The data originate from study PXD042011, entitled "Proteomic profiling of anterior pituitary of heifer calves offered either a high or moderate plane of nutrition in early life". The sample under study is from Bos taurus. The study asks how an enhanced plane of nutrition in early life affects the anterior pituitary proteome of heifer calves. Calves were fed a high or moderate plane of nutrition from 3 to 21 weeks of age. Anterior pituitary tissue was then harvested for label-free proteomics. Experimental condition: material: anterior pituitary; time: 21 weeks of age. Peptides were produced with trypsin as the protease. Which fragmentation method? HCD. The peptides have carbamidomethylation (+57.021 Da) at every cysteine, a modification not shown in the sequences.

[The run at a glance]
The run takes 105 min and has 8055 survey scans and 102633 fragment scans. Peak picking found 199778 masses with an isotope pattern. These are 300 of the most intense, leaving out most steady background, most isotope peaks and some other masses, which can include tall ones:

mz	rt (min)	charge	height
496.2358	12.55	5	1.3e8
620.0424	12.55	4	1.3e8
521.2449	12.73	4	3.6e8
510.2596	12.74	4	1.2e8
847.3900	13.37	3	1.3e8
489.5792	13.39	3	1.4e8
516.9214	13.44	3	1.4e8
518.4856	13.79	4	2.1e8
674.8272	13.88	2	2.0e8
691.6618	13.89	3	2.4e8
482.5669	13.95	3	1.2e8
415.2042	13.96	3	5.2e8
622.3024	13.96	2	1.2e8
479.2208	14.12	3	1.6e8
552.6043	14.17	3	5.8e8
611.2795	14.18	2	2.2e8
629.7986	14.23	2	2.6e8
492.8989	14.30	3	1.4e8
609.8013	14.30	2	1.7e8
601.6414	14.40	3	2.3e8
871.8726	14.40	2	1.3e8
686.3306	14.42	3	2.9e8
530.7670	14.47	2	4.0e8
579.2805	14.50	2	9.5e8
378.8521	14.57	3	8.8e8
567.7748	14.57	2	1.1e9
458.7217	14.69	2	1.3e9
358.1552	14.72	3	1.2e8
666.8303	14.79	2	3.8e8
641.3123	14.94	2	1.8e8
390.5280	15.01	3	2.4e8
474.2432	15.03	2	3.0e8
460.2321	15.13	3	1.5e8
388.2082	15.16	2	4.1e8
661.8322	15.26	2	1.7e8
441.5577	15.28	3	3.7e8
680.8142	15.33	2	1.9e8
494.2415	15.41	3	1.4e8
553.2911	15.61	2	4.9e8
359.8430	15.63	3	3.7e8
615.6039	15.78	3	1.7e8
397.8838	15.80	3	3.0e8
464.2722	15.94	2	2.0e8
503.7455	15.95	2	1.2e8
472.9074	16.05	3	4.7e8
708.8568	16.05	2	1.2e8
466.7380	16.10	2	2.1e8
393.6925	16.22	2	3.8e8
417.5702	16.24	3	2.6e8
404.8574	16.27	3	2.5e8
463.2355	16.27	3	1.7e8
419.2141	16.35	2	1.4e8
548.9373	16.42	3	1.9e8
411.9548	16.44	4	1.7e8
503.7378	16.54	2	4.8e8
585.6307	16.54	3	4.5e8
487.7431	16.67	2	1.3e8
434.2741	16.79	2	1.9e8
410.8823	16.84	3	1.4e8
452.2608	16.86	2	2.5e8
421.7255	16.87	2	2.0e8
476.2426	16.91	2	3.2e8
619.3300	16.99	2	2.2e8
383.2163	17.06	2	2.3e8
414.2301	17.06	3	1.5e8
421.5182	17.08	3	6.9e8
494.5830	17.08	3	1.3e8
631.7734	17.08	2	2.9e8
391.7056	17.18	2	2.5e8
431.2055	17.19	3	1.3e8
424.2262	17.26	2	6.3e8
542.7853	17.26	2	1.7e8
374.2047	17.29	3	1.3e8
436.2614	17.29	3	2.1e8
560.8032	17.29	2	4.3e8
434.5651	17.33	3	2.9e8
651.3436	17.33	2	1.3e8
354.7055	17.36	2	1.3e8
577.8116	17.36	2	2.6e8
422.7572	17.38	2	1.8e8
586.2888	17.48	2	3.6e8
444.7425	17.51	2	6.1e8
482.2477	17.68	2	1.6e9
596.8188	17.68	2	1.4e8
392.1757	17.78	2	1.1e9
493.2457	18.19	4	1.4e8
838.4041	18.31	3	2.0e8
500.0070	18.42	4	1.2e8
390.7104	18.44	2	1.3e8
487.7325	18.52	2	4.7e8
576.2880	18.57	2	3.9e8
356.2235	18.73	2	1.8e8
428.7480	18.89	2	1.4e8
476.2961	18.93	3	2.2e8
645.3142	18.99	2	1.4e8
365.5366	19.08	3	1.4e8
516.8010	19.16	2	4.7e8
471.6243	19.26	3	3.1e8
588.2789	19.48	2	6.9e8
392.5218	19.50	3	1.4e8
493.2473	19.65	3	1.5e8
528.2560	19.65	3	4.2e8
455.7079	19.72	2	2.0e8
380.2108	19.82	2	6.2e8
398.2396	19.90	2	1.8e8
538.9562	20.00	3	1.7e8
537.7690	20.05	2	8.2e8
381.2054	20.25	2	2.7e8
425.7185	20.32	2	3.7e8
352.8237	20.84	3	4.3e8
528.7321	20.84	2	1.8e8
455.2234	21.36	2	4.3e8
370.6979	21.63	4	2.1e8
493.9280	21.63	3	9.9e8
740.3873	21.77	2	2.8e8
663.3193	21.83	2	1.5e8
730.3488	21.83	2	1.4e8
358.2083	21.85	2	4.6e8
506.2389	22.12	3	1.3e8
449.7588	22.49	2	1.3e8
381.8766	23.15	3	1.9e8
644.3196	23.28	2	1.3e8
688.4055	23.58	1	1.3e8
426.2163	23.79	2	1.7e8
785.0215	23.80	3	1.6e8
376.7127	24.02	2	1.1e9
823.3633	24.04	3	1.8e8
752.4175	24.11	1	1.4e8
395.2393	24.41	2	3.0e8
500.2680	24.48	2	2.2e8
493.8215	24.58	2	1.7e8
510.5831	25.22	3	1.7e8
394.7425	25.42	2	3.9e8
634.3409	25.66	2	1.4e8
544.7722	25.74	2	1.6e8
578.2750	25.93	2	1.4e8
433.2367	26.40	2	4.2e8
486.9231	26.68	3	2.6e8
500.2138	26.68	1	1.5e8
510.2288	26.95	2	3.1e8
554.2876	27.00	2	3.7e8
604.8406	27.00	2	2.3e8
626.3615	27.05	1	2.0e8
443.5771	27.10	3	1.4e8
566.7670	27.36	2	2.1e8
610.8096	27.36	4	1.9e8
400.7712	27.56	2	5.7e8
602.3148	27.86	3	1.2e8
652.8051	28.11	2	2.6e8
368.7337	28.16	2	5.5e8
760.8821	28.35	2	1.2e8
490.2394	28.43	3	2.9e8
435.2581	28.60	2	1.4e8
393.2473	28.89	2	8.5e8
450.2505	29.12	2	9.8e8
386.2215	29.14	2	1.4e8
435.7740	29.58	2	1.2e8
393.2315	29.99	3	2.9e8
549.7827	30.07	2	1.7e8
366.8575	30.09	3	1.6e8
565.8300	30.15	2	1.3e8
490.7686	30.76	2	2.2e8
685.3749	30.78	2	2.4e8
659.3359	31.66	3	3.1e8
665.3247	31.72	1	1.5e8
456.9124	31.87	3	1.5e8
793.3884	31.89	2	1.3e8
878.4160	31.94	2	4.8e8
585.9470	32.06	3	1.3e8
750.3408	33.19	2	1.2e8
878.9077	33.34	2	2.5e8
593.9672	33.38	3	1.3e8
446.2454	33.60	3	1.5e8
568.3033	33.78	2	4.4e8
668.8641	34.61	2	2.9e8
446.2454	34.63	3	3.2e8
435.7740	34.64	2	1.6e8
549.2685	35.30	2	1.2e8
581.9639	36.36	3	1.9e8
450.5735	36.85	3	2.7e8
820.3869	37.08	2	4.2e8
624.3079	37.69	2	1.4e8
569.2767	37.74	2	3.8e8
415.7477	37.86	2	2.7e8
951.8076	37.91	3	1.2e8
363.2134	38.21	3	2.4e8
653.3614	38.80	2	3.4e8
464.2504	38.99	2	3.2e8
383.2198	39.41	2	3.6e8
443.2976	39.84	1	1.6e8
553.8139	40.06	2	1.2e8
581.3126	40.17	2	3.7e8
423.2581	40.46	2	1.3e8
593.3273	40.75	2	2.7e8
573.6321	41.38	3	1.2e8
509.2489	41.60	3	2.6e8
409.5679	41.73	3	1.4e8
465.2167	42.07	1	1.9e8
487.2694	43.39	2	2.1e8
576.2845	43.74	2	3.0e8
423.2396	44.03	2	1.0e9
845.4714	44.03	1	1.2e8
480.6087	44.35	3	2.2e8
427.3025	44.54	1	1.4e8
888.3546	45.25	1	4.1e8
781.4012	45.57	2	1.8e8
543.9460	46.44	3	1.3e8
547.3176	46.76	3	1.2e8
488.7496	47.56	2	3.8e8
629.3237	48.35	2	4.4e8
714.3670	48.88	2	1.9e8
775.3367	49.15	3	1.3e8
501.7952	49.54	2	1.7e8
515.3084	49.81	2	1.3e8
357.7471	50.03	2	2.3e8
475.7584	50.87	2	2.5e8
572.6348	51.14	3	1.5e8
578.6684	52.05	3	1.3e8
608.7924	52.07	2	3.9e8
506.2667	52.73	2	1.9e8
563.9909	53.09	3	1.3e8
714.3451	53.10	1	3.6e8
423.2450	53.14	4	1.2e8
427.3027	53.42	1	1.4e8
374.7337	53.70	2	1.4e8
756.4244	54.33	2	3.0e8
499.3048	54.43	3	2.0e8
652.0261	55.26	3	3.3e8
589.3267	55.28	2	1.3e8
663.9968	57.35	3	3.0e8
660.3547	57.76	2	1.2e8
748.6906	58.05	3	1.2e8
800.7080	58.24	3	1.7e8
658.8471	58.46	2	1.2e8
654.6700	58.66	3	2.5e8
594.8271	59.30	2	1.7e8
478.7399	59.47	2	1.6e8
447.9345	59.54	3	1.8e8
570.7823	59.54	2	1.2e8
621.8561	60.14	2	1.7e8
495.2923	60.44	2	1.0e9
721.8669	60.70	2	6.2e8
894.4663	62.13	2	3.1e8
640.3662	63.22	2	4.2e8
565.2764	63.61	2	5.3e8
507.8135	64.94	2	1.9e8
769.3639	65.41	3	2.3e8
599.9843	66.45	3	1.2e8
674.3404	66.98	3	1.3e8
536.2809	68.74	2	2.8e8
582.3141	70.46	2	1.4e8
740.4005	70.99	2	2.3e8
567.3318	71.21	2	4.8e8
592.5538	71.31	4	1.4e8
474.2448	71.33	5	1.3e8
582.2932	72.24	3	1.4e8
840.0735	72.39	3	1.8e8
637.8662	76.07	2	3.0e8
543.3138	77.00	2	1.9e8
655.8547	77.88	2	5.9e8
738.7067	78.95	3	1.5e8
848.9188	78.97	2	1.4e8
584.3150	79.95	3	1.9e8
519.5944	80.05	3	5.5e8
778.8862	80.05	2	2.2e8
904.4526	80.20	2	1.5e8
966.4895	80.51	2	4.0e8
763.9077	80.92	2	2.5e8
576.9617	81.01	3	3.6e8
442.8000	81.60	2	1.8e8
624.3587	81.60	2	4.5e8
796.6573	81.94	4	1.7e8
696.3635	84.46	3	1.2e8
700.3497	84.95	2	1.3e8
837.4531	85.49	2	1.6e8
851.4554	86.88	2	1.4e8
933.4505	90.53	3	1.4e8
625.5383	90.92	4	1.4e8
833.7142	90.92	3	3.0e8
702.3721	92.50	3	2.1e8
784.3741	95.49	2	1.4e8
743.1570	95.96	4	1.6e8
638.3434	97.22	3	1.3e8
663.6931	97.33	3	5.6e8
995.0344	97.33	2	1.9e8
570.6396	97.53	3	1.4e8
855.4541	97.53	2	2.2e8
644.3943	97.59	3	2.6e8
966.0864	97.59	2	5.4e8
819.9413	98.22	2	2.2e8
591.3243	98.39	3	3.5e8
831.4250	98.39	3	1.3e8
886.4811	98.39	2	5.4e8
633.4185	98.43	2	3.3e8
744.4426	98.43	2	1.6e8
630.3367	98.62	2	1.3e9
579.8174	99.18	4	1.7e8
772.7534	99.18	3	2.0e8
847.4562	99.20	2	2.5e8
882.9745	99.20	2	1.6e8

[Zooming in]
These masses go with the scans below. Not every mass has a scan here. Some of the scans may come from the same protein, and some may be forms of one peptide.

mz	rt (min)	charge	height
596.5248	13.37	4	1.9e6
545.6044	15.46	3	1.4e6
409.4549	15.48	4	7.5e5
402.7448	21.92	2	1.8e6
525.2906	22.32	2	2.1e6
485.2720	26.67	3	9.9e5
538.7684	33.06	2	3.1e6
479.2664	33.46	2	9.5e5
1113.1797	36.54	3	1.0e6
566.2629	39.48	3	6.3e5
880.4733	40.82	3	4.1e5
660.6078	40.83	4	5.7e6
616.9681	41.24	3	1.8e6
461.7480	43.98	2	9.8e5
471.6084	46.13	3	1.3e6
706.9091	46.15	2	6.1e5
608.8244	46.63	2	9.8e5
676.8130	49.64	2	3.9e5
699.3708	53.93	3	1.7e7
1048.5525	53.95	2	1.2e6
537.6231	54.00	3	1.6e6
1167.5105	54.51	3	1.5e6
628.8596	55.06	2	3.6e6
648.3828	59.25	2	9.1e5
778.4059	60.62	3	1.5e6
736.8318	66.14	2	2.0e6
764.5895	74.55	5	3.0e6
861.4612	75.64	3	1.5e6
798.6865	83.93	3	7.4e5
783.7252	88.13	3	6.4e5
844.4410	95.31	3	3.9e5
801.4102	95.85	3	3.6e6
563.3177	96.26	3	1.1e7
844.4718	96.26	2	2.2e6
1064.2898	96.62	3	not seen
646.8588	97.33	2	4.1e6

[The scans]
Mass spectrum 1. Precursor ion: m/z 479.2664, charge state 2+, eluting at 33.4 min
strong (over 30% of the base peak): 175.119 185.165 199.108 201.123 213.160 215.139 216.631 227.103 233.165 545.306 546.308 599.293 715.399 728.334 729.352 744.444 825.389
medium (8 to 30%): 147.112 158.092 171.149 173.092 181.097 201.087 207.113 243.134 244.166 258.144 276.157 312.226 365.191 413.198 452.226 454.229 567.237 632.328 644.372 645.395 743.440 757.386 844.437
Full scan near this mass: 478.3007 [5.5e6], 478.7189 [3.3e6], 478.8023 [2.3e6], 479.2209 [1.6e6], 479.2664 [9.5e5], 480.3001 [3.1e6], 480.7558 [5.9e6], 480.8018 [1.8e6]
Fragment matches: y1+ at 147.112, y2+ at 244.166, y7+ at 715.399, y8+ at 844.437, b2+ at 243.134, a2+ at 215.139
Candidates, best first:
* LEGVDISPK, 90%
Further peaks fit a co-eluting peptide: LVVVGAGGVGK [z=2] - b2+ at 213.160, b3+ at 312.226, y7+ at 545.306, y8+ at 644.372, y9+ at 743.440

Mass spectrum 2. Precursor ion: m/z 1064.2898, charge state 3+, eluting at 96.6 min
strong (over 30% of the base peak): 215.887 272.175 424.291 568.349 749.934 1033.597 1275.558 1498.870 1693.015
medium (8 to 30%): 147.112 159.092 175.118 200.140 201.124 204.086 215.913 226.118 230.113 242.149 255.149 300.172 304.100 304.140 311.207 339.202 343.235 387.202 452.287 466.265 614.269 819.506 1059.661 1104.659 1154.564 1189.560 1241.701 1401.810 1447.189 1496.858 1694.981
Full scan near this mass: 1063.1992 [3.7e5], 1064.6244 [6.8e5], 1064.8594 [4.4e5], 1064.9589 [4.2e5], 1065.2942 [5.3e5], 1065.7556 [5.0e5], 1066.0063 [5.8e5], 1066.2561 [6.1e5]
Fragment matches: y1+ at 147.112, y5+ at 568.349, y10+ at 1033.597, y11+ at 1104.659, y14+ at 1401.810, y15+ at 1498.870, y15++ at 749.934, y17+ at 1694.981, b3+ at 226.118, b4+ at 339.202, b5+ at 452.287, b12+ at 1241.701, b15+ at 1496.858, b17+ at 1693.015, a4+ at 311.207, a5+ at 424.291, int SL at 201.124, int PPSLA at 466.265
Candidates, best first:
* GPALLPEPLKPQAALPVPPSLAPPSLAPPVQK, 90%

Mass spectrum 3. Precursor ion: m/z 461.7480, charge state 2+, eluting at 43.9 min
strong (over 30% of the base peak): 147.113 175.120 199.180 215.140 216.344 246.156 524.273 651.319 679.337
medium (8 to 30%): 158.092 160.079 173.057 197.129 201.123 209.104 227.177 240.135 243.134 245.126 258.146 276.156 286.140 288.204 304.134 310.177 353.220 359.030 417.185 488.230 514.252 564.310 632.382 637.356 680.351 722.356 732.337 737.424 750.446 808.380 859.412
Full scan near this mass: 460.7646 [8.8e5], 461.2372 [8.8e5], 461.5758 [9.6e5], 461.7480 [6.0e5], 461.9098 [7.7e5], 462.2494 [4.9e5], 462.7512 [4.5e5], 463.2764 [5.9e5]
Fragment matches: y1+ at 147.113, y2+ at 310.177, y4+ at 524.273, y5+ at 637.356, y6+ at 750.446, b2+ at 173.057, b3+ at 286.140, b5+ at 514.252, a3+ at 258.146
Candidates, best first:
* GDLIDVYK, 99%

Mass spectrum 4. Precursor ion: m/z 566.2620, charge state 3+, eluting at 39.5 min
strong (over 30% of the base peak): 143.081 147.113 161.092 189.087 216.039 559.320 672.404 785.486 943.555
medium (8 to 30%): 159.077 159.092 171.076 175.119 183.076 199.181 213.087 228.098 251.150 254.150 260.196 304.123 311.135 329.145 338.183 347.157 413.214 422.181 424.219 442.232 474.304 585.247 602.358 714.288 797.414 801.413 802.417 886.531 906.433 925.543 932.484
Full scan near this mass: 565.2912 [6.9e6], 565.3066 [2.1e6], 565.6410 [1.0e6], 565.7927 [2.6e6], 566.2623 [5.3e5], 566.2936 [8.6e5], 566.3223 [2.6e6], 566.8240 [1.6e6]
Fragment matches: y1+ at 175.119, y3+ at 422.181, y4+ at 585.247, y5+ at 714.288, b7+ at 797.414, imm. W at 159.092
Candidates, best first:
* RLPTEAEWEYSCR, 90%
Further peaks fit a co-eluting peptide: STGTLLNNAIK [z=2] - y1+ at 147.113, b2+ at 189.087, y2+ at 260.196, b4+ at 347.157, y5+ at 559.320, y6+ at 672.404, y7+ at 785.486, b8+ at 801.413, y8+ at 886.531, y9+ at 943.555

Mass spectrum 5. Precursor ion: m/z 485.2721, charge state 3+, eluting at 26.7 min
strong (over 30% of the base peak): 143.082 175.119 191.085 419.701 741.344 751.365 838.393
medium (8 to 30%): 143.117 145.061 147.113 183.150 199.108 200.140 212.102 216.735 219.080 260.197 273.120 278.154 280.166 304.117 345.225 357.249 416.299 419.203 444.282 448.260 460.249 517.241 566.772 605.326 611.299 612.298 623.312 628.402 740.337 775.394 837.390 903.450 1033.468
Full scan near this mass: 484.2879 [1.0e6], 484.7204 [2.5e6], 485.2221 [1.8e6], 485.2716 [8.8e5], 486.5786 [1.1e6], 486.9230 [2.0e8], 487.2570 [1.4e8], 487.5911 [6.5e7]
Fragment matches: y1+ at 147.113, y2+ at 260.197, y3+ at 357.249, y4+ at 444.282, y6+ at 628.402
Candidates, best first:
* VPRENTEAISPLK, 90%

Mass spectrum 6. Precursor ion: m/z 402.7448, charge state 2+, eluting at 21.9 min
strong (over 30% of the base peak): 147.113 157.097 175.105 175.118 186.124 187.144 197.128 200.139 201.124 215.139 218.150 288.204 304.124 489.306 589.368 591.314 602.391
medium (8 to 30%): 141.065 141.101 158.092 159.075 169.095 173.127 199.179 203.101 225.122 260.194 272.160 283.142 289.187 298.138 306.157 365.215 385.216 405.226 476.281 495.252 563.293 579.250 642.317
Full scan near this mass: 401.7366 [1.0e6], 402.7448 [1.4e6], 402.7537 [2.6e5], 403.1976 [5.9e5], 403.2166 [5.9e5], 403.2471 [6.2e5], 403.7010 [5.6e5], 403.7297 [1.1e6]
Fragment matches: y1+ at 147.113, y2+ at 218.150, y3+ at 289.187, y5+ at 489.306, y6+ at 602.391, b2+ at 203.101, y2-H2O+ at 200.139, y2-NH3+ at 201.124, y3-NH3+ at 272.160, b4-H2O+ at 385.216, a2+ at 175.105
Candidates, best first:
* TTISIAAK, 98%

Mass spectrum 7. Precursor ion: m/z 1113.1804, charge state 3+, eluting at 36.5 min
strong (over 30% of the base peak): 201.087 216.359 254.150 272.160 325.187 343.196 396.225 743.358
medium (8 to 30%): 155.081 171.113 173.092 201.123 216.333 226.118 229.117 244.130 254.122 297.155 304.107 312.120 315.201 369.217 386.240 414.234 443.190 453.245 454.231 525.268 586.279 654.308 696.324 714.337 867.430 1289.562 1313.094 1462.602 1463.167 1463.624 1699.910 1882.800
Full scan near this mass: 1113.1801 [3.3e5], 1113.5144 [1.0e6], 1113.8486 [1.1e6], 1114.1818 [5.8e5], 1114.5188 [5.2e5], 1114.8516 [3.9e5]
Fragment matches: y7+ at 743.358, b2+ at 173.092, b3+ at 272.160, b4+ at 343.196, b5+ at 414.234, b7+ at 586.279, b8+ at 714.337, y2-H2O+ at 201.087, b2-H2O+ at 155.081, b3-H2O+ at 254.150, b4-H2O+ at 325.187, b5-H2O+ at 396.225, b6-H2O+ at 453.245, b8-H2O+ at 696.324, b26-NH3++ at 1289.562, a4+ at 315.201, a5+ at 386.240, int VA at 171.113, int TV at 201.123, int QP at 226.118, int VE at 229.117, int QPA at 297.155, int PQVE at 454.231, int PQVEA at 525.268, int PQVEAE at 654.308
Candidates, best first:
* ATVAAGDQPADAEMRDEPKNDVAGGQPQVEAEA, 60%

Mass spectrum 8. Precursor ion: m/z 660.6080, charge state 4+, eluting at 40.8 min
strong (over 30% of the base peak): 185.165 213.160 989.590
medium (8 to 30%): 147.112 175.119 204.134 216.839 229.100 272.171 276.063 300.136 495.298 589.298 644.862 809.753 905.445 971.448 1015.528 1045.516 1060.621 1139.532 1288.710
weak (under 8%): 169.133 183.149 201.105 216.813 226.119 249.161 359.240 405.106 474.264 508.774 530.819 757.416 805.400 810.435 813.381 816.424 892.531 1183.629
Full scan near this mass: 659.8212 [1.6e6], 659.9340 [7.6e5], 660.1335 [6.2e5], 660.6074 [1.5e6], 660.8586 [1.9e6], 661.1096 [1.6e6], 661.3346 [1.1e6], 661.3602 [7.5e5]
Fragment matches: y1+ at 147.112, y2+ at 204.134, y9+ at 892.531, y10+ at 989.590, y10++ at 495.298, y11+ at 1060.621, y11++ at 530.819, y13+ at 1288.710, y13++ at 644.862, y16++ at 757.416, y25+++ at 809.753, b2+ at 213.160, a2+ at 185.165, int PM-CO at 201.105, int GPA at 226.119, int PM at 229.100, int APM at 300.136
Candidates, best first:
* IVAERPGTNSTGPAPMAPPRAPGPLGK, 90%

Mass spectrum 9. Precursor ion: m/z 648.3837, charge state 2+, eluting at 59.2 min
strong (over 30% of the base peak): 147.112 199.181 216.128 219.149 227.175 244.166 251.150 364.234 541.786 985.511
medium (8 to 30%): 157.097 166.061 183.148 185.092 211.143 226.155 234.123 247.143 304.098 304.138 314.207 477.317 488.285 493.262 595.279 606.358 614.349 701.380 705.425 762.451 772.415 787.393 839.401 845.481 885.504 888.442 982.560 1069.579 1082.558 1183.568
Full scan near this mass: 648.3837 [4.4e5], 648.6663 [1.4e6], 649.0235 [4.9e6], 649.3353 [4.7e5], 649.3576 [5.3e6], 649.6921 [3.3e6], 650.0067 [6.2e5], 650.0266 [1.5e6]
Fragment matches: y1+ at 147.112, y6+ at 614.349, y7+ at 701.380, y8+ at 772.415, y9+ at 885.504, y10+ at 982.560, y11+ at 1069.579, b2+ at 227.175, b3+ at 314.207, a2+ at 199.181
Candidates, best first:
* LISPLASPVDGVK, 99%
Further peaks fit a co-eluting peptide: LHIIEVGTPPTGNQPFPK [z=3] - y2+ at 244.166, b2+ at 251.150, b3+ at 364.234, b4+ at 477.317, y4+ at 488.285, b5+ at 606.358, b6+ at 705.425, b7+ at 762.451, y9+ at 985.511, y10+ at 1082.558

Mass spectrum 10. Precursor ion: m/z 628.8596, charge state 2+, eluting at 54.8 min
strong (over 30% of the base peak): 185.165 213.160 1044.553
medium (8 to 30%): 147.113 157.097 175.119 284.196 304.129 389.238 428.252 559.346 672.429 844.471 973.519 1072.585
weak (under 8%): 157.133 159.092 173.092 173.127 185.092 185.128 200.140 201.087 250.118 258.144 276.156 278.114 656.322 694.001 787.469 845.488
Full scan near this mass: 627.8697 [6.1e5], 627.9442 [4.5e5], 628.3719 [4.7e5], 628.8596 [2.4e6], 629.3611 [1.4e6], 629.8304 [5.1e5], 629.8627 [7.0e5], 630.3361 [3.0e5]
Fragment matches: y1+ at 147.113, y2+ at 276.156, y3+ at 389.238, y5+ at 559.346, y6+ at 672.429, y8+ at 844.471, y9+ at 973.519, y10+ at 1044.553, b2+ at 213.160, b3+ at 284.196, y2-H2O+ at 258.144, a2+ at 185.165, int IA-CO at 157.133, int AE-CO at 173.092, int IA at 185.128, int AE at 201.087
Candidates, best first:
* VIAEGDLGIIEK, 99%

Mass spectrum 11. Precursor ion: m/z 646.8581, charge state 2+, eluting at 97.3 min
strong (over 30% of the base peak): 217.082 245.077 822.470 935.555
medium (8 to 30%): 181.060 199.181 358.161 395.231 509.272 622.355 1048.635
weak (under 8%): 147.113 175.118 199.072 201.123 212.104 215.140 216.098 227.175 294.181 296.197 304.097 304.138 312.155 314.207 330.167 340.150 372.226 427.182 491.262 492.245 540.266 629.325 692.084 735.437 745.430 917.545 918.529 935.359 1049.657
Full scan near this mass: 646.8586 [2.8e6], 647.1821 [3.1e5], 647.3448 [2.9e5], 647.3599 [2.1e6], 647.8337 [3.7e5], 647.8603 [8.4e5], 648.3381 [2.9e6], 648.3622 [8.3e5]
Fragment matches: y1+ at 147.113, y2+ at 294.181, y3+ at 395.231, y4+ at 509.272, y5+ at 622.355, y6+ at 735.437, y7+ at 822.470, y8+ at 935.555, y9+ at 1048.635, b2+ at 245.077, b3+ at 358.161, y4-H2O+ at 491.262, y4-NH3+ at 492.245, y8-H2O+ at 917.545, y8-NH3+ at 918.529, b3-H2O+ at 340.150, b5-H2O+ at 540.266, a2+ at 217.082, a3+ at 330.167, int IL-CO at 199.181, int LS at 201.123, int NT at 216.098, int IL at 227.175, int ILS-H2O at 296.197, int ILS at 314.207
Candidates, best first:
* DEILSLINTFK, 99%

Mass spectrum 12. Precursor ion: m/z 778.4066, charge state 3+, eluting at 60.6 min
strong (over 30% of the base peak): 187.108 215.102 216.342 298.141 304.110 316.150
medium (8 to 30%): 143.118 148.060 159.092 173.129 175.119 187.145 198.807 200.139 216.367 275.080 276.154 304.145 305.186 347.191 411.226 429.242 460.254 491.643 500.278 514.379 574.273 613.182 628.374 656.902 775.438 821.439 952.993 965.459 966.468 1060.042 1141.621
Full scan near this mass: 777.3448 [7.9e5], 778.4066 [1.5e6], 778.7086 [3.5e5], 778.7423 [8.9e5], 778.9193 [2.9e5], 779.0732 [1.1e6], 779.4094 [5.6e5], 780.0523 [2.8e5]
Fragment matches: y1+ at 148.060, y2+ at 276.154, y3+ at 347.191, y7+ at 775.438, y17++ at 952.993, y19++ at 1060.042, b2+ at 215.102, b3+ at 316.150, b4+ at 429.242, b5+ at 500.278, b3-H2O+ at 298.141, b4-H2O+ at 411.226, a2+ at 187.108, int AK at 200.139
Candidates, best first:
* DVTIADCGKIEVEKPFAIAKE, 90%

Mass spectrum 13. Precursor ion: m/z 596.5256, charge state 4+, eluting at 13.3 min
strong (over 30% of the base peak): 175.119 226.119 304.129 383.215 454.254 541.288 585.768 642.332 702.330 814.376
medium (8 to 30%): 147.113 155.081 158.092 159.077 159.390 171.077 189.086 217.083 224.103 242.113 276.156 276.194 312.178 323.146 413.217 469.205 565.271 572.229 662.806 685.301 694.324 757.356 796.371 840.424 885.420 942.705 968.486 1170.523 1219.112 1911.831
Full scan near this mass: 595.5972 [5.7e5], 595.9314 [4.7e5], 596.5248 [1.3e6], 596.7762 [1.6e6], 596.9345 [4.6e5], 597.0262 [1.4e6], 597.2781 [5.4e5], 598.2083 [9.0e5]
Fragment matches: y1+ at 175.119, y2+ at 312.178, y3+ at 383.215, y4+ at 454.254, y5+ at 541.288, y6+ at 642.332, y7+ at 757.356, y8+ at 814.376, y9+ at 885.420, b3+ at 323.146, b5+ at 565.271, b6+ at 702.330, b10+ at 1170.523, b10++ at 585.768, b12++ at 662.806, y8-H2O+ at 796.371, b6-NH3+ at 685.301, b19-H2O+ at 1911.831, a2+ at 158.092, int PG at 155.081, int SA at 159.077, int TS-H2O at 171.077, int TS at 189.086, int DT at 217.083, int PGS-H2O at 224.103, int PGS at 242.113, int PEQN at 469.205
Candidates, best first:
* NAHLEHPEQNPGSSAGDTSAAHR, 99%

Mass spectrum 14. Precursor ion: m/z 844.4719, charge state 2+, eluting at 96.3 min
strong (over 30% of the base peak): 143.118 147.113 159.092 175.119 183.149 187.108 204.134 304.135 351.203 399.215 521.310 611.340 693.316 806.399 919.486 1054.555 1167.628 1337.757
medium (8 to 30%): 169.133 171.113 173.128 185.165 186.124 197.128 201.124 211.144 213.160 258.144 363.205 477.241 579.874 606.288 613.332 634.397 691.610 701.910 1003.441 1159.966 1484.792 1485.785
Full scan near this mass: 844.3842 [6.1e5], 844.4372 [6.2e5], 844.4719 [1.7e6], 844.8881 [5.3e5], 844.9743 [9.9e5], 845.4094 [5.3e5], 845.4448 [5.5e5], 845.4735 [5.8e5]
Fragment matches: y1+ at 147.113, y2+ at 204.134, y3+ at 351.203, y5+ at 521.310, y6+ at 634.397, y11++ at 579.874, y13++ at 701.910, b2+ at 171.113, b10+ at 1054.555, b11+ at 1167.628, b13+ at 1337.757, b14+ at 1484.792, y2-H2O+ at 186.124, y2-NH3+ at 187.108, a2+ at 143.118, a3+ at 258.144, int VI-CO at 185.165, int VI at 213.160, b14+ 13C at 1485.785
Candidates, best first:
* IGDEDIGRVVIGLFGK, 99%

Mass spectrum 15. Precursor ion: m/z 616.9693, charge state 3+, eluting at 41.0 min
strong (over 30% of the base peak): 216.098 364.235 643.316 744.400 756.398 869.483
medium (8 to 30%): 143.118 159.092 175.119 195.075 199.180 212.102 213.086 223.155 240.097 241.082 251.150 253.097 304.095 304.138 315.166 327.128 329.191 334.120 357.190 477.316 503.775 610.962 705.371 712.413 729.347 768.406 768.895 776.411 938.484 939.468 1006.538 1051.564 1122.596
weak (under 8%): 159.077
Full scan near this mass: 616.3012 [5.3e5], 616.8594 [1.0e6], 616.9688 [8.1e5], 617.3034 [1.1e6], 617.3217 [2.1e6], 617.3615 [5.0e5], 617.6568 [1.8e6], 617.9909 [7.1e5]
Fragment matches: no ion series assigned
Candidates, best first: unassigned

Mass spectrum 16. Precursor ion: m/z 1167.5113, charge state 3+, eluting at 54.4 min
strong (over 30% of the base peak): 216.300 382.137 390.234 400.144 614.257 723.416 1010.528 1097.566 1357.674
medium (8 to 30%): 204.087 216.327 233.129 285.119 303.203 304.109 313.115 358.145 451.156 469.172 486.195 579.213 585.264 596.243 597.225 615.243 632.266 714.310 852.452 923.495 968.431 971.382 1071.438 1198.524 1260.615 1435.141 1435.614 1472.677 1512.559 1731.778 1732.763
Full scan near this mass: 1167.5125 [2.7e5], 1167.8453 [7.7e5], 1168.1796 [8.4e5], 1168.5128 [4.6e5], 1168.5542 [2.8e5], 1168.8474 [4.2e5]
Fragment matches: y3+ at 303.203, y4+ at 390.234, y7+ at 723.416, y8+ at 852.452, y9+ at 923.495, y10+ at 1010.528, y11+ at 1097.566, y12+ at 1260.615, y13+ at 1357.674, y14+ at 1472.677, y17+ at 1731.778, y19++ at 968.431, y27++ at 1435.141, b7+ at 632.266, b4-NH3+ at 313.115, b5-NH3+ at 400.144, b6-H2O+ at 486.195, b7-H2O+ at 614.257, b7-NH3+ at 615.243, b10-H2O+ at 971.382, b11-NH3+ at 1071.438, b12-H2O+ at 1198.524, int PME at 358.145, int PMEVQE at 714.310
Candidates, best first:
* QGSGSSQPMEVQEGYGFGSDDPYSSAEPHVSGVK, 90%

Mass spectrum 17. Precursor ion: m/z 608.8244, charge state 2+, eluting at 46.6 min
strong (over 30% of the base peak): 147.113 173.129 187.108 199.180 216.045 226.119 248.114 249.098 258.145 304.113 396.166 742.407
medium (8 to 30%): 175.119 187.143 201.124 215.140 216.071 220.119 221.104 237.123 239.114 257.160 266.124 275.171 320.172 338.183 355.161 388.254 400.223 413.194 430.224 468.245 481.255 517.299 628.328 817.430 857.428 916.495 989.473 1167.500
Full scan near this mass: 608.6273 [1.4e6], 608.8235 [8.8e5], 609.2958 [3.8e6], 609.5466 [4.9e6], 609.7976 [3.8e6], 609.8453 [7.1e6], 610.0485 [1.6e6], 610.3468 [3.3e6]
Fragment matches: y1+ at 147.113, y7+ at 817.430, y8+ at 916.495, b4+ at 400.223, b6+ at 628.328
Candidates, best first:
* DGKVDIDDLVK, 90%
Further peaks fit a co-eluting peptide: QHFISFDSDRSGTVDPQELQK [z=4] - b2+ at 266.124, y2+ at 275.171, y3+ at 388.254, b3+ at 413.194, y4+ at 517.299, y6+ at 742.407

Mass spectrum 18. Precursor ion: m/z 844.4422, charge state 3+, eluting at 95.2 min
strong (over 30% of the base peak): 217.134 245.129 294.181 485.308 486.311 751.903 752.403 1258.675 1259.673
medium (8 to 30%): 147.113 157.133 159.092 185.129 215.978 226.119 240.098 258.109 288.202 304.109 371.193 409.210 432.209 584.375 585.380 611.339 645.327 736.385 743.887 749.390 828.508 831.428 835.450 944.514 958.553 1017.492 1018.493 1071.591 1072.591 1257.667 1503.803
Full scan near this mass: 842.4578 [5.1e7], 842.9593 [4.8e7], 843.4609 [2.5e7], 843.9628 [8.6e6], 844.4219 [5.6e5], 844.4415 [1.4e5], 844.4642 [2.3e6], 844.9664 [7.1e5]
Fragment matches: y2+ at 288.202, y6+ at 645.327, y8+ at 831.428, y9+ at 944.514
Candidates, best first:
* GLAADQTQALYVGDAILSVNGADLR, 60%

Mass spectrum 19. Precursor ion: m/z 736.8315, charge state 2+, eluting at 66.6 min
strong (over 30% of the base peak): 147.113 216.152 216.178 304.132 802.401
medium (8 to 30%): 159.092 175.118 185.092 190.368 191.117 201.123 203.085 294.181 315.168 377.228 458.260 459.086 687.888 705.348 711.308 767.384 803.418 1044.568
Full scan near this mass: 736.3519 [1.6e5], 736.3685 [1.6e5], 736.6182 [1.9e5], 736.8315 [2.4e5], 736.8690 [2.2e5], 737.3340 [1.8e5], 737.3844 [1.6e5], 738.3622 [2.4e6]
Fragment matches: no ion series assigned
Candidates, best first: none found

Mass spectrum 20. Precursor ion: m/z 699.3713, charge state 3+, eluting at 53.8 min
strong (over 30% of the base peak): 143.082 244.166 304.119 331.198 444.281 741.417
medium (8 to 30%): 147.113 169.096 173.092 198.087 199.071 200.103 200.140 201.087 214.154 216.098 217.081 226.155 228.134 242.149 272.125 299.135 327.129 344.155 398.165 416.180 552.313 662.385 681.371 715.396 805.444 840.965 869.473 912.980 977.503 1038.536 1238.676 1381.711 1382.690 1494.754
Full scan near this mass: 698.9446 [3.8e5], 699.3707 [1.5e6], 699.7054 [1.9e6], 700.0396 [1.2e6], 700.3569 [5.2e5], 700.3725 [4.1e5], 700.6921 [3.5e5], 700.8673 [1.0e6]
Against scan 1, the neutral mass is about 1138.57 Da heavier. Shared peaks include scan 1's y1+, y2+ and y7+. Shifted by that mass: that scan's b2+ to 1381.711 (b14+ here).
Fragment matches: y1+ at 147.113, y2+ at 244.166, y3+ at 331.198, y4+ at 444.281, y7+ at 715.396, y12++ at 662.385, y14++ at 741.417, y15++ at 805.444, y16++ at 840.965, y17++ at 869.473, y18++ at 912.980, y19++ at 977.503, b2+ at 143.082, b3+ at 272.125, b5+ at 416.180, b14+ at 1381.711, y2-H2O+ at 226.155, b5-H2O+ at 398.165, int AP at 169.096, int AE-CO at 173.092, int QS-H2O at 198.087, int ES-H2O at 199.071, int AQ at 200.103, int AE at 201.087, int QS at 216.098, int ES at 217.081, int SGAQ at 344.155
Candidates, best first:
* AAESGAQSAPLRLEGVDISPK, 99%

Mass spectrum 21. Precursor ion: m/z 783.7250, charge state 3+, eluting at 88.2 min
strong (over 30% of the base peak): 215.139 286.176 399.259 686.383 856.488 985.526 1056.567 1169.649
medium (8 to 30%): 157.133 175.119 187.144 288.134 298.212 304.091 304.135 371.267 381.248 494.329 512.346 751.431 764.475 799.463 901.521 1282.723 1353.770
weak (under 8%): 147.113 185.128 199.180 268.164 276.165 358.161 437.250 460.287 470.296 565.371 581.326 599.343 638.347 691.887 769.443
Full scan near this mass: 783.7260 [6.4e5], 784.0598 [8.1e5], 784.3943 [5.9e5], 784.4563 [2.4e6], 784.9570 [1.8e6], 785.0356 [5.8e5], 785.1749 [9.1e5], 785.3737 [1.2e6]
Fragment matches: y1+ at 175.119, y3+ at 437.250, y6+ at 764.475, y7+ at 901.521, y11-NH3++ at 691.887, b3-H2O+ at 288.134
Candidates, best first:
* GTFSDQQWEQLQHTLLVYR, 60%
Further peaks fit a co-eluting peptide: TIAIIAEGIPEALTR [z=2] - b2+ at 215.139, y2+ at 276.165, b3+ at 286.176, b4+ at 399.259, y4+ at 460.287, b5+ at 512.346, y6+ at 686.383, b8+ at 769.443, y7+ at 799.463, y8+ at 856.488, y9+ at 985.526, y10+ at 1056.567, y11+ at 1169.649, y13+ at 1353.770

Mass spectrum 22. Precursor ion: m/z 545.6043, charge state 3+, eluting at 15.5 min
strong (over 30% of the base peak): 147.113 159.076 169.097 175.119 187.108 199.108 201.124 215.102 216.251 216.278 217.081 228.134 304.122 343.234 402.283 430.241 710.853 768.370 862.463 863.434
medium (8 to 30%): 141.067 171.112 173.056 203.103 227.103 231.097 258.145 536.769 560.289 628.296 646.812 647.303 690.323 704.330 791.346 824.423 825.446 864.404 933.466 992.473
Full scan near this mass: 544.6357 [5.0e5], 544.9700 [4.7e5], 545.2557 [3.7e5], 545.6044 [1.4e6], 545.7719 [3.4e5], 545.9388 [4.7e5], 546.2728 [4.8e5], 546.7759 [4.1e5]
Fragment matches: y1+ at 147.113, y3+ at 402.283, y12++ at 710.853, y13++ at 768.370, b2+ at 215.102, a2+ at 187.108
Candidates, best first:
* VDSSDEDRISEVRK, 90%

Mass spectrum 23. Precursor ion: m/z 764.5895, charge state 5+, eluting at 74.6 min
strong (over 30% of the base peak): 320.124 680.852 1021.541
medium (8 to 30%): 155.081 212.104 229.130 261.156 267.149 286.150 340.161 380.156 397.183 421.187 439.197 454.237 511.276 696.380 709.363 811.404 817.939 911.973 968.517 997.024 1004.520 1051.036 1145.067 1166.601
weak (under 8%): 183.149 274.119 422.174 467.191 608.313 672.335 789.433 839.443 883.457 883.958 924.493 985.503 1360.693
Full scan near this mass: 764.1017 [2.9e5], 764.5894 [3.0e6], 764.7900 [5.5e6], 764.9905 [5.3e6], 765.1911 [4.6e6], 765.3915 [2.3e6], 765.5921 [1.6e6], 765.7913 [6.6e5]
Fragment matches: y2+ at 261.156, y6+ at 696.380, y7+ at 811.404, y8+ at 924.493, y9+ at 1021.541, y9++ at 511.276, y13+ at 1360.693, y13++ at 680.852, y13+++ at 454.237, y14++ at 709.363, y27+++ at 883.457, b3+ at 320.124, b4+ at 467.191, b20++ at 1051.036, b22++ at 1145.067, y5-NH3+ at 608.313, y9-NH3+ at 1004.520, y13-NH3++ at 672.335, a4+ at 439.197, int GP at 155.081, int GPG at 212.104, int ER at 286.150, int PGGQ at 340.161
Candidates, best first:
* GDFFPPERPQQLPHGLGGIGMGLGPGGQPIDANHLNK, 90%

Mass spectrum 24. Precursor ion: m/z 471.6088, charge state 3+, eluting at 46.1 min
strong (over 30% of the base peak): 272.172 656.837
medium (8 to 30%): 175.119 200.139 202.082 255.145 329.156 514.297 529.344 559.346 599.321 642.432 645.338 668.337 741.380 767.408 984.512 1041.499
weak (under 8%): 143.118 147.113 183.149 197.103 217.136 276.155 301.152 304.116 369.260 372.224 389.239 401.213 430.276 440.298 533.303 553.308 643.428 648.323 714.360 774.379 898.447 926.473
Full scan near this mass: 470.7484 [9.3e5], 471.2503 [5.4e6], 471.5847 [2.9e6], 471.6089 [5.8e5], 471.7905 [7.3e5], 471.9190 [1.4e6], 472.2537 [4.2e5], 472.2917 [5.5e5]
Relative to scan 10, the neutral mass is about 156.10 Da heavier. Shared peaks include that scan's y1+, y2+, y3+ and y5+. Moved by the same mass: scan 10's b2+ to 369.260 (b3+ here), b3+ to 440.298 (b4+ here).
Fragment matches: y1+ at 147.113, y2+ at 276.155, y3+ at 389.239, y5+ at 559.346, b3+ at 369.260, b4+ at 440.298
Candidates, best first:
* RVIAEGDLGIIEK, 90%
Further peaks fit a co-eluting peptide: SNVIVALAR [z=2] - y1+ at 175.119, b2+ at 202.082, b3+ at 301.152, y4+ at 430.276, y5+ at 529.344, y6+ at 642.432

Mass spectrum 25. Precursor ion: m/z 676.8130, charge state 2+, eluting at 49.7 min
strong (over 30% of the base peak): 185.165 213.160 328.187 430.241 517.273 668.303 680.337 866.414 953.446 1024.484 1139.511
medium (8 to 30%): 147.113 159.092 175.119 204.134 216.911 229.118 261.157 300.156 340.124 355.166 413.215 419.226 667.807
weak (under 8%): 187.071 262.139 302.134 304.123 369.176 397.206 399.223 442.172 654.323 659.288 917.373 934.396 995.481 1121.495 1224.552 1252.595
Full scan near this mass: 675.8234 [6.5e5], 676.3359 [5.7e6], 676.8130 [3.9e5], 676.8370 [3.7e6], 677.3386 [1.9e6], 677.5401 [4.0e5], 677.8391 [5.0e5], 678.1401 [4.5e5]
Fragment matches: y1+ at 147.113, y2+ at 204.134, y3+ at 261.157, y5+ at 419.226, y10+ at 995.481, y13+ at 1224.552, b9+ at 934.396, b4-H2O+ at 340.124, b9-NH3+ at 917.373, parent-H2O++ at 667.807, parent-NH3++ at 668.303
Candidates, best first:
* QGGDFTRGDGTGGK, 90%

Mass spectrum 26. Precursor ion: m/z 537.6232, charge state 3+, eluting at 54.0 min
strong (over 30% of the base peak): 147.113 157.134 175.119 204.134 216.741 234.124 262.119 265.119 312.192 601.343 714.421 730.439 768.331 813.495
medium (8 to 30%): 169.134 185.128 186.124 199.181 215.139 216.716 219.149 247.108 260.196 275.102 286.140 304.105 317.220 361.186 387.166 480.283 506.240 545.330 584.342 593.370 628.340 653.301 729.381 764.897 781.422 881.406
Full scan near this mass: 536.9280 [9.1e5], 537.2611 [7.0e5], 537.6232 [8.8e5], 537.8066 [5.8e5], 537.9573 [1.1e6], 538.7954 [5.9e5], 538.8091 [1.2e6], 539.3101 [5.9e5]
Fragment matches: y1+ at 147.113, y2+ at 260.196, y5+ at 545.330, y7+ at 730.439, b4+ at 506.240, b5+ at 653.301, b6+ at 768.331, b7+ at 881.406, int DLG at 286.140
Candidates, best first:
* DRFSFDLGKGEVIK, 99%
Further peaks fit a co-eluting peptide: NFVINVVNR [z=2] - y1+ at 175.119, b2+ at 262.119, b3+ at 361.186, y5+ at 601.343, y6+ at 714.421, y7+ at 813.495

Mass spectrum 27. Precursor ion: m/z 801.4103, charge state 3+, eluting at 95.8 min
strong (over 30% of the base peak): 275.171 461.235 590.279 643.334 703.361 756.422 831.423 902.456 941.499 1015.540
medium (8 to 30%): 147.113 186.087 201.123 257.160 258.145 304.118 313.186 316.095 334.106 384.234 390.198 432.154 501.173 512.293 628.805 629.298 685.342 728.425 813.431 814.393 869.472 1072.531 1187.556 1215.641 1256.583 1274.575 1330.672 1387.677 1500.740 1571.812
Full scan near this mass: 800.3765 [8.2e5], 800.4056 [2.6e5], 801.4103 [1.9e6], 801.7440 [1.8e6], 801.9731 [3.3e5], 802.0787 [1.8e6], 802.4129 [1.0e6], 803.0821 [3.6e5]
Fragment matches: y1+ at 147.113, y2+ at 275.171, y3+ at 390.198, y4+ at 461.235, y5+ at 590.279, y6+ at 703.361, y7+ at 831.423, y8+ at 902.456, y9+ at 1015.540, y11+ at 1215.641, y12+ at 1330.672, b3+ at 384.234, b4+ at 512.293, b5+ at 643.334, b6+ at 756.422, b7+ at 813.431, b8+ at 941.499, b9+ at 1072.531, b10+ at 1187.556, b12+ at 1387.677, b13+ at 1500.740, b14+ at 1571.812, y2-H2O+ at 257.160, y2-NH3+ at 258.145, y6-H2O+ at 685.342, y7-NH3+ at 814.393, b11-H2O+ at 1256.583, b11-H2O++ at 628.805, b11-NH3++ at 629.298, a6+ at 728.425, int GQ at 186.087, int SL at 201.123, int LAQ at 313.186, int MDS-H2O at 316.095, int MDS at 334.106, int GQMD at 432.154
Candidates, best first:
* RVQQMIGQMDSLLAQLEADQK, 99%

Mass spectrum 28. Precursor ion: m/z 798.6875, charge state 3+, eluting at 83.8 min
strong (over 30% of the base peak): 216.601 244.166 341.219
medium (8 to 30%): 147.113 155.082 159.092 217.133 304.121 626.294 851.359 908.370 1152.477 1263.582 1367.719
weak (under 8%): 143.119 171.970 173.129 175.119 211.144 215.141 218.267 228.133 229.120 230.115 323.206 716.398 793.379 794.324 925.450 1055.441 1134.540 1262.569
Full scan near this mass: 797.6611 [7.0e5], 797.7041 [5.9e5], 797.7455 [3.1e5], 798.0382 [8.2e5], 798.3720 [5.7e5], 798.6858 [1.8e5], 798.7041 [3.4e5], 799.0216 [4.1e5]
Fragment matches: y1+ at 175.119, y7+ at 794.324, y8+ at 851.359, y9+ at 908.370, y10+ at 1055.441, y11+ at 1152.477, b3+ at 228.133, b11+ at 925.450, b7-NH3+ at 626.294, a2+ at 143.119
Candidates, best first:
* GIGMGNLGPAGMEGPFGGGMENMGR, 90%

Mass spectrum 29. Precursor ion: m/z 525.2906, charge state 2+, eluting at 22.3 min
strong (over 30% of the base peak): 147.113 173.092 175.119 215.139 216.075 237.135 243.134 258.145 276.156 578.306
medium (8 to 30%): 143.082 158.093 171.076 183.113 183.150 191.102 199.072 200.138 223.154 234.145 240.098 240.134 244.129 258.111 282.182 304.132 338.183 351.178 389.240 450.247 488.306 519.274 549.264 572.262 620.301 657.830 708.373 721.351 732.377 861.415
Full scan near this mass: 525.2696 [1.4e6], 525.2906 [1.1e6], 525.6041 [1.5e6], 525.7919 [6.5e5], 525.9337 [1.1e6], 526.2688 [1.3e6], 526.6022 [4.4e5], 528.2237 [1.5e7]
Fragment matches: y2+ at 191.102, b2+ at 237.135, b3+ at 351.178, b4+ at 450.247, b5+ at 578.306, b6++ at 338.183, y2-H2O+ at 173.092, y3-H2O+ at 244.129, int PLA at 282.182
Candidates, best first:
* VHNVQPLAAT, 99%

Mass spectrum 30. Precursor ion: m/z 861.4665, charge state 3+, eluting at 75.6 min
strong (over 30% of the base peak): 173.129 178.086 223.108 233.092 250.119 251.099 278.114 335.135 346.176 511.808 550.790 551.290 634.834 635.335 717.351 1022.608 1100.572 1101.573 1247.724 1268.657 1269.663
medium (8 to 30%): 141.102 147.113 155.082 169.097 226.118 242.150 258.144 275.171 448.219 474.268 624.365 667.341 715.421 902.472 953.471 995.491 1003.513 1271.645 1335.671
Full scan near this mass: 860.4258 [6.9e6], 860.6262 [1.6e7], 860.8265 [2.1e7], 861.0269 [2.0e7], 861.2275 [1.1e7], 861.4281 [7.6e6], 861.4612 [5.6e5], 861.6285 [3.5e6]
Fragment matches: y1+ at 147.113, y7+ at 715.421, y10+ at 1022.608, y10++ at 511.808, y13+ at 1247.724, y13++ at 624.365, b13+ at 995.491, b17+ at 1335.671
Candidates, best first:
* GAAAAAAGQPGTAPSGVPGAPPLPGMAIVK, 60%

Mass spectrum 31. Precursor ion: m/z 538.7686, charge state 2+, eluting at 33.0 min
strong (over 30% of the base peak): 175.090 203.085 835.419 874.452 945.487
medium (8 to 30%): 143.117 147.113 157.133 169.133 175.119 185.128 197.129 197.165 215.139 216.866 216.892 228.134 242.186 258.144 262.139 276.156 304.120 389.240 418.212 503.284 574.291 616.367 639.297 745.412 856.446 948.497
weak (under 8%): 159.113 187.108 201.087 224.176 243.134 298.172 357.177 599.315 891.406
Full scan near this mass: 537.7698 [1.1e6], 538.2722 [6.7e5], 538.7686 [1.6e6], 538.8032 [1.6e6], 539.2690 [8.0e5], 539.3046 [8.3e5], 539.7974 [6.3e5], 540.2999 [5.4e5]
Fragment matches: y1+ at 147.113, y2+ at 276.156, y3+ at 389.240, y4+ at 503.284, y5+ at 616.367, y6+ at 745.412, y7+ at 874.452, y8+ at 945.487, b2+ at 203.085, y2-H2O+ at 258.144, y7-H2O+ at 856.446, a2+ at 175.090, int AE at 201.087, int EL-CO at 215.139, int LN at 228.134, int EL at 243.134, int ELN at 357.177
Candidates, best first:
* MAEELNLEK, 99%

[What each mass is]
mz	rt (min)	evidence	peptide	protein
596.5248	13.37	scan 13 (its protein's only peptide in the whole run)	NAHLEHPEQNPGSSAGDTSAAHR	RNF214 (rests on one peptide)
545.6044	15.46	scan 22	VDSSDEDRISEVRK	SYNJ1
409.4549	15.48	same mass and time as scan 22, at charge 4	VDSSDEDRISEVRK	SYNJ1
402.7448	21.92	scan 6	TTISIAAK	POU1F1
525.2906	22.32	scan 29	VHNVQPLAAT	NRSN1
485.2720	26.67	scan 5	VPRENTEAISPLK	ACTL6A
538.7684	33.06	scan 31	MAEELNLEK	POU1F1
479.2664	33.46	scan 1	LEGVDISPK	FKBP4
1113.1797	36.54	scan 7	ATVAAGDQPADAEMRDEPKNDVAGGQPQVEAEA (uncertain)	FKBP4, if the peptide is right
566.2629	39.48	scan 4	RLPTEAEWEYSCR	SUMF1
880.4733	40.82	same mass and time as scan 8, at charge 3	IVAERPGTNSTGPAPMAPPRAPGPLGK	TRIM28
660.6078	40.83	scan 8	IVAERPGTNSTGPAPMAPPRAPGPLGK	TRIM28
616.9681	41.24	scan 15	unlabelled	-
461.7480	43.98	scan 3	GDLIDVYK	IFI44
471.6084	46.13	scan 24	RVIAEGDLGIIEK	BPNT1
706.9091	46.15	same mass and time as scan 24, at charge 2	RVIAEGDLGIIEK	BPNT1
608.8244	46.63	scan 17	DGKVDIDDLVK	LETM1
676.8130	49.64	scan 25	QGGDFTRGDGTGGK	PPIB
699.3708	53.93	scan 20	AAESGAQSAPLRLEGVDISPK	FKBP4
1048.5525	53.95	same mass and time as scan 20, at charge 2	AAESGAQSAPLRLEGVDISPK	FKBP4
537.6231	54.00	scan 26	DRFSFDLGKGEVIK	FKBP4
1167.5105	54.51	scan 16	QGSGSSQPMEVQEGYGFGSDDPYSSAEPHVSGVK	TRIM28
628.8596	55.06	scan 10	VIAEGDLGIIEK	BPNT1
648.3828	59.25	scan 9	LISPLASPVDGVK	AHCTF1
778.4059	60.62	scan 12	DVTIADCGKIEVEKPFAIAKE	PPIB
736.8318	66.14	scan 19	unlabelled	-
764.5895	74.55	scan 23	GDFFPPERPQQLPHGLGGIGMGLGPGGQPIDANHLNK	HNRNPM
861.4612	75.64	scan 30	GAAAAAAGQPGTAPSGVPGAPPLPGMAIVK (uncertain)	TRIM28, if the peptide is right
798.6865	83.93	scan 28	GIGMGNLGPAGMEGPFGGGMENMGR	a variant or close relative of HNRNPM
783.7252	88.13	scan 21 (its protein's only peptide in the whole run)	GTFSDQQWEQLQHTLLVYR (uncertain)	CD1D, if the peptide is right (rests on one peptide)
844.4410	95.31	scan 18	GLAADQTQALYVGDAILSVNGADLR (uncertain)	SNTB1, if the peptide is right
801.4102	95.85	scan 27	RVQQMIGQMDSLLAQLEADQK	LETM1
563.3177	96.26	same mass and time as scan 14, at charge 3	IGDEDIGRVVIGLFGK	PPIB
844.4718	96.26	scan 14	IGDEDIGRVVIGLFGK	PPIB
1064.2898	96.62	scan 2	GPALLPEPLKPQAALPVPPSLAPPSLAPPVQK	a variant or close relative of SYNJ1
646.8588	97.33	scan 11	DEILSLINTFK	SCARB2

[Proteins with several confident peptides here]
- Scans 1, 20 and 26: 3 peptides of Peptidyl-prolyl cis-trans isomerase FKBP4 (FKBP4, Q9TRY0). These scans cover residues 8-28 and 75-88 of its 459 residues. Scan 7 may belong here too.
- Scans 2 and 22: 2 peptides of Synaptojanin-1 (SYNJ1, O18964) or of its close relatives.
- Scans 6 and 31: 2 peptides of Pituitary-specific positive transcription factor 1 (POU1F1, P10036). These scans cover residues 219-226 and 247-255 of its 291 residues.
- Scans 8 and 16: 2 peptides of Transcription intermediary factor 1-beta (TRIM28, E1BJG5). These scans cover residues 412-472 of its 838 residues. Scan 30 may belong here too.
- Scans 10 and 24: 2 peptides of 3'(2'),5'-bisphosphate nucleotidase 1 (BPNT1, Q3ZCK3). These scans cover residues 28-40 of its 308 residues.
- Scans 12, 14 and 25: 3 peptides of Peptidyl-prolyl cis-trans isomerase B (PPIB, P80311). These scans cover residues 52-67, 103-116 and 196-216 of its 216 residues.
- Scans 17 and 27: 2 peptides of Mitochondrial proton/calcium exchanger protein (LETM1, Q0VCA3). These scans cover residues 603-623 and 673-683 of its 732 residues.
- Scans 23 and 28: 2 peptides of Heterogeneous nuclear ribonucleoprotein M (HNRNPM, A0A3Q1MJD5) or of its close relatives.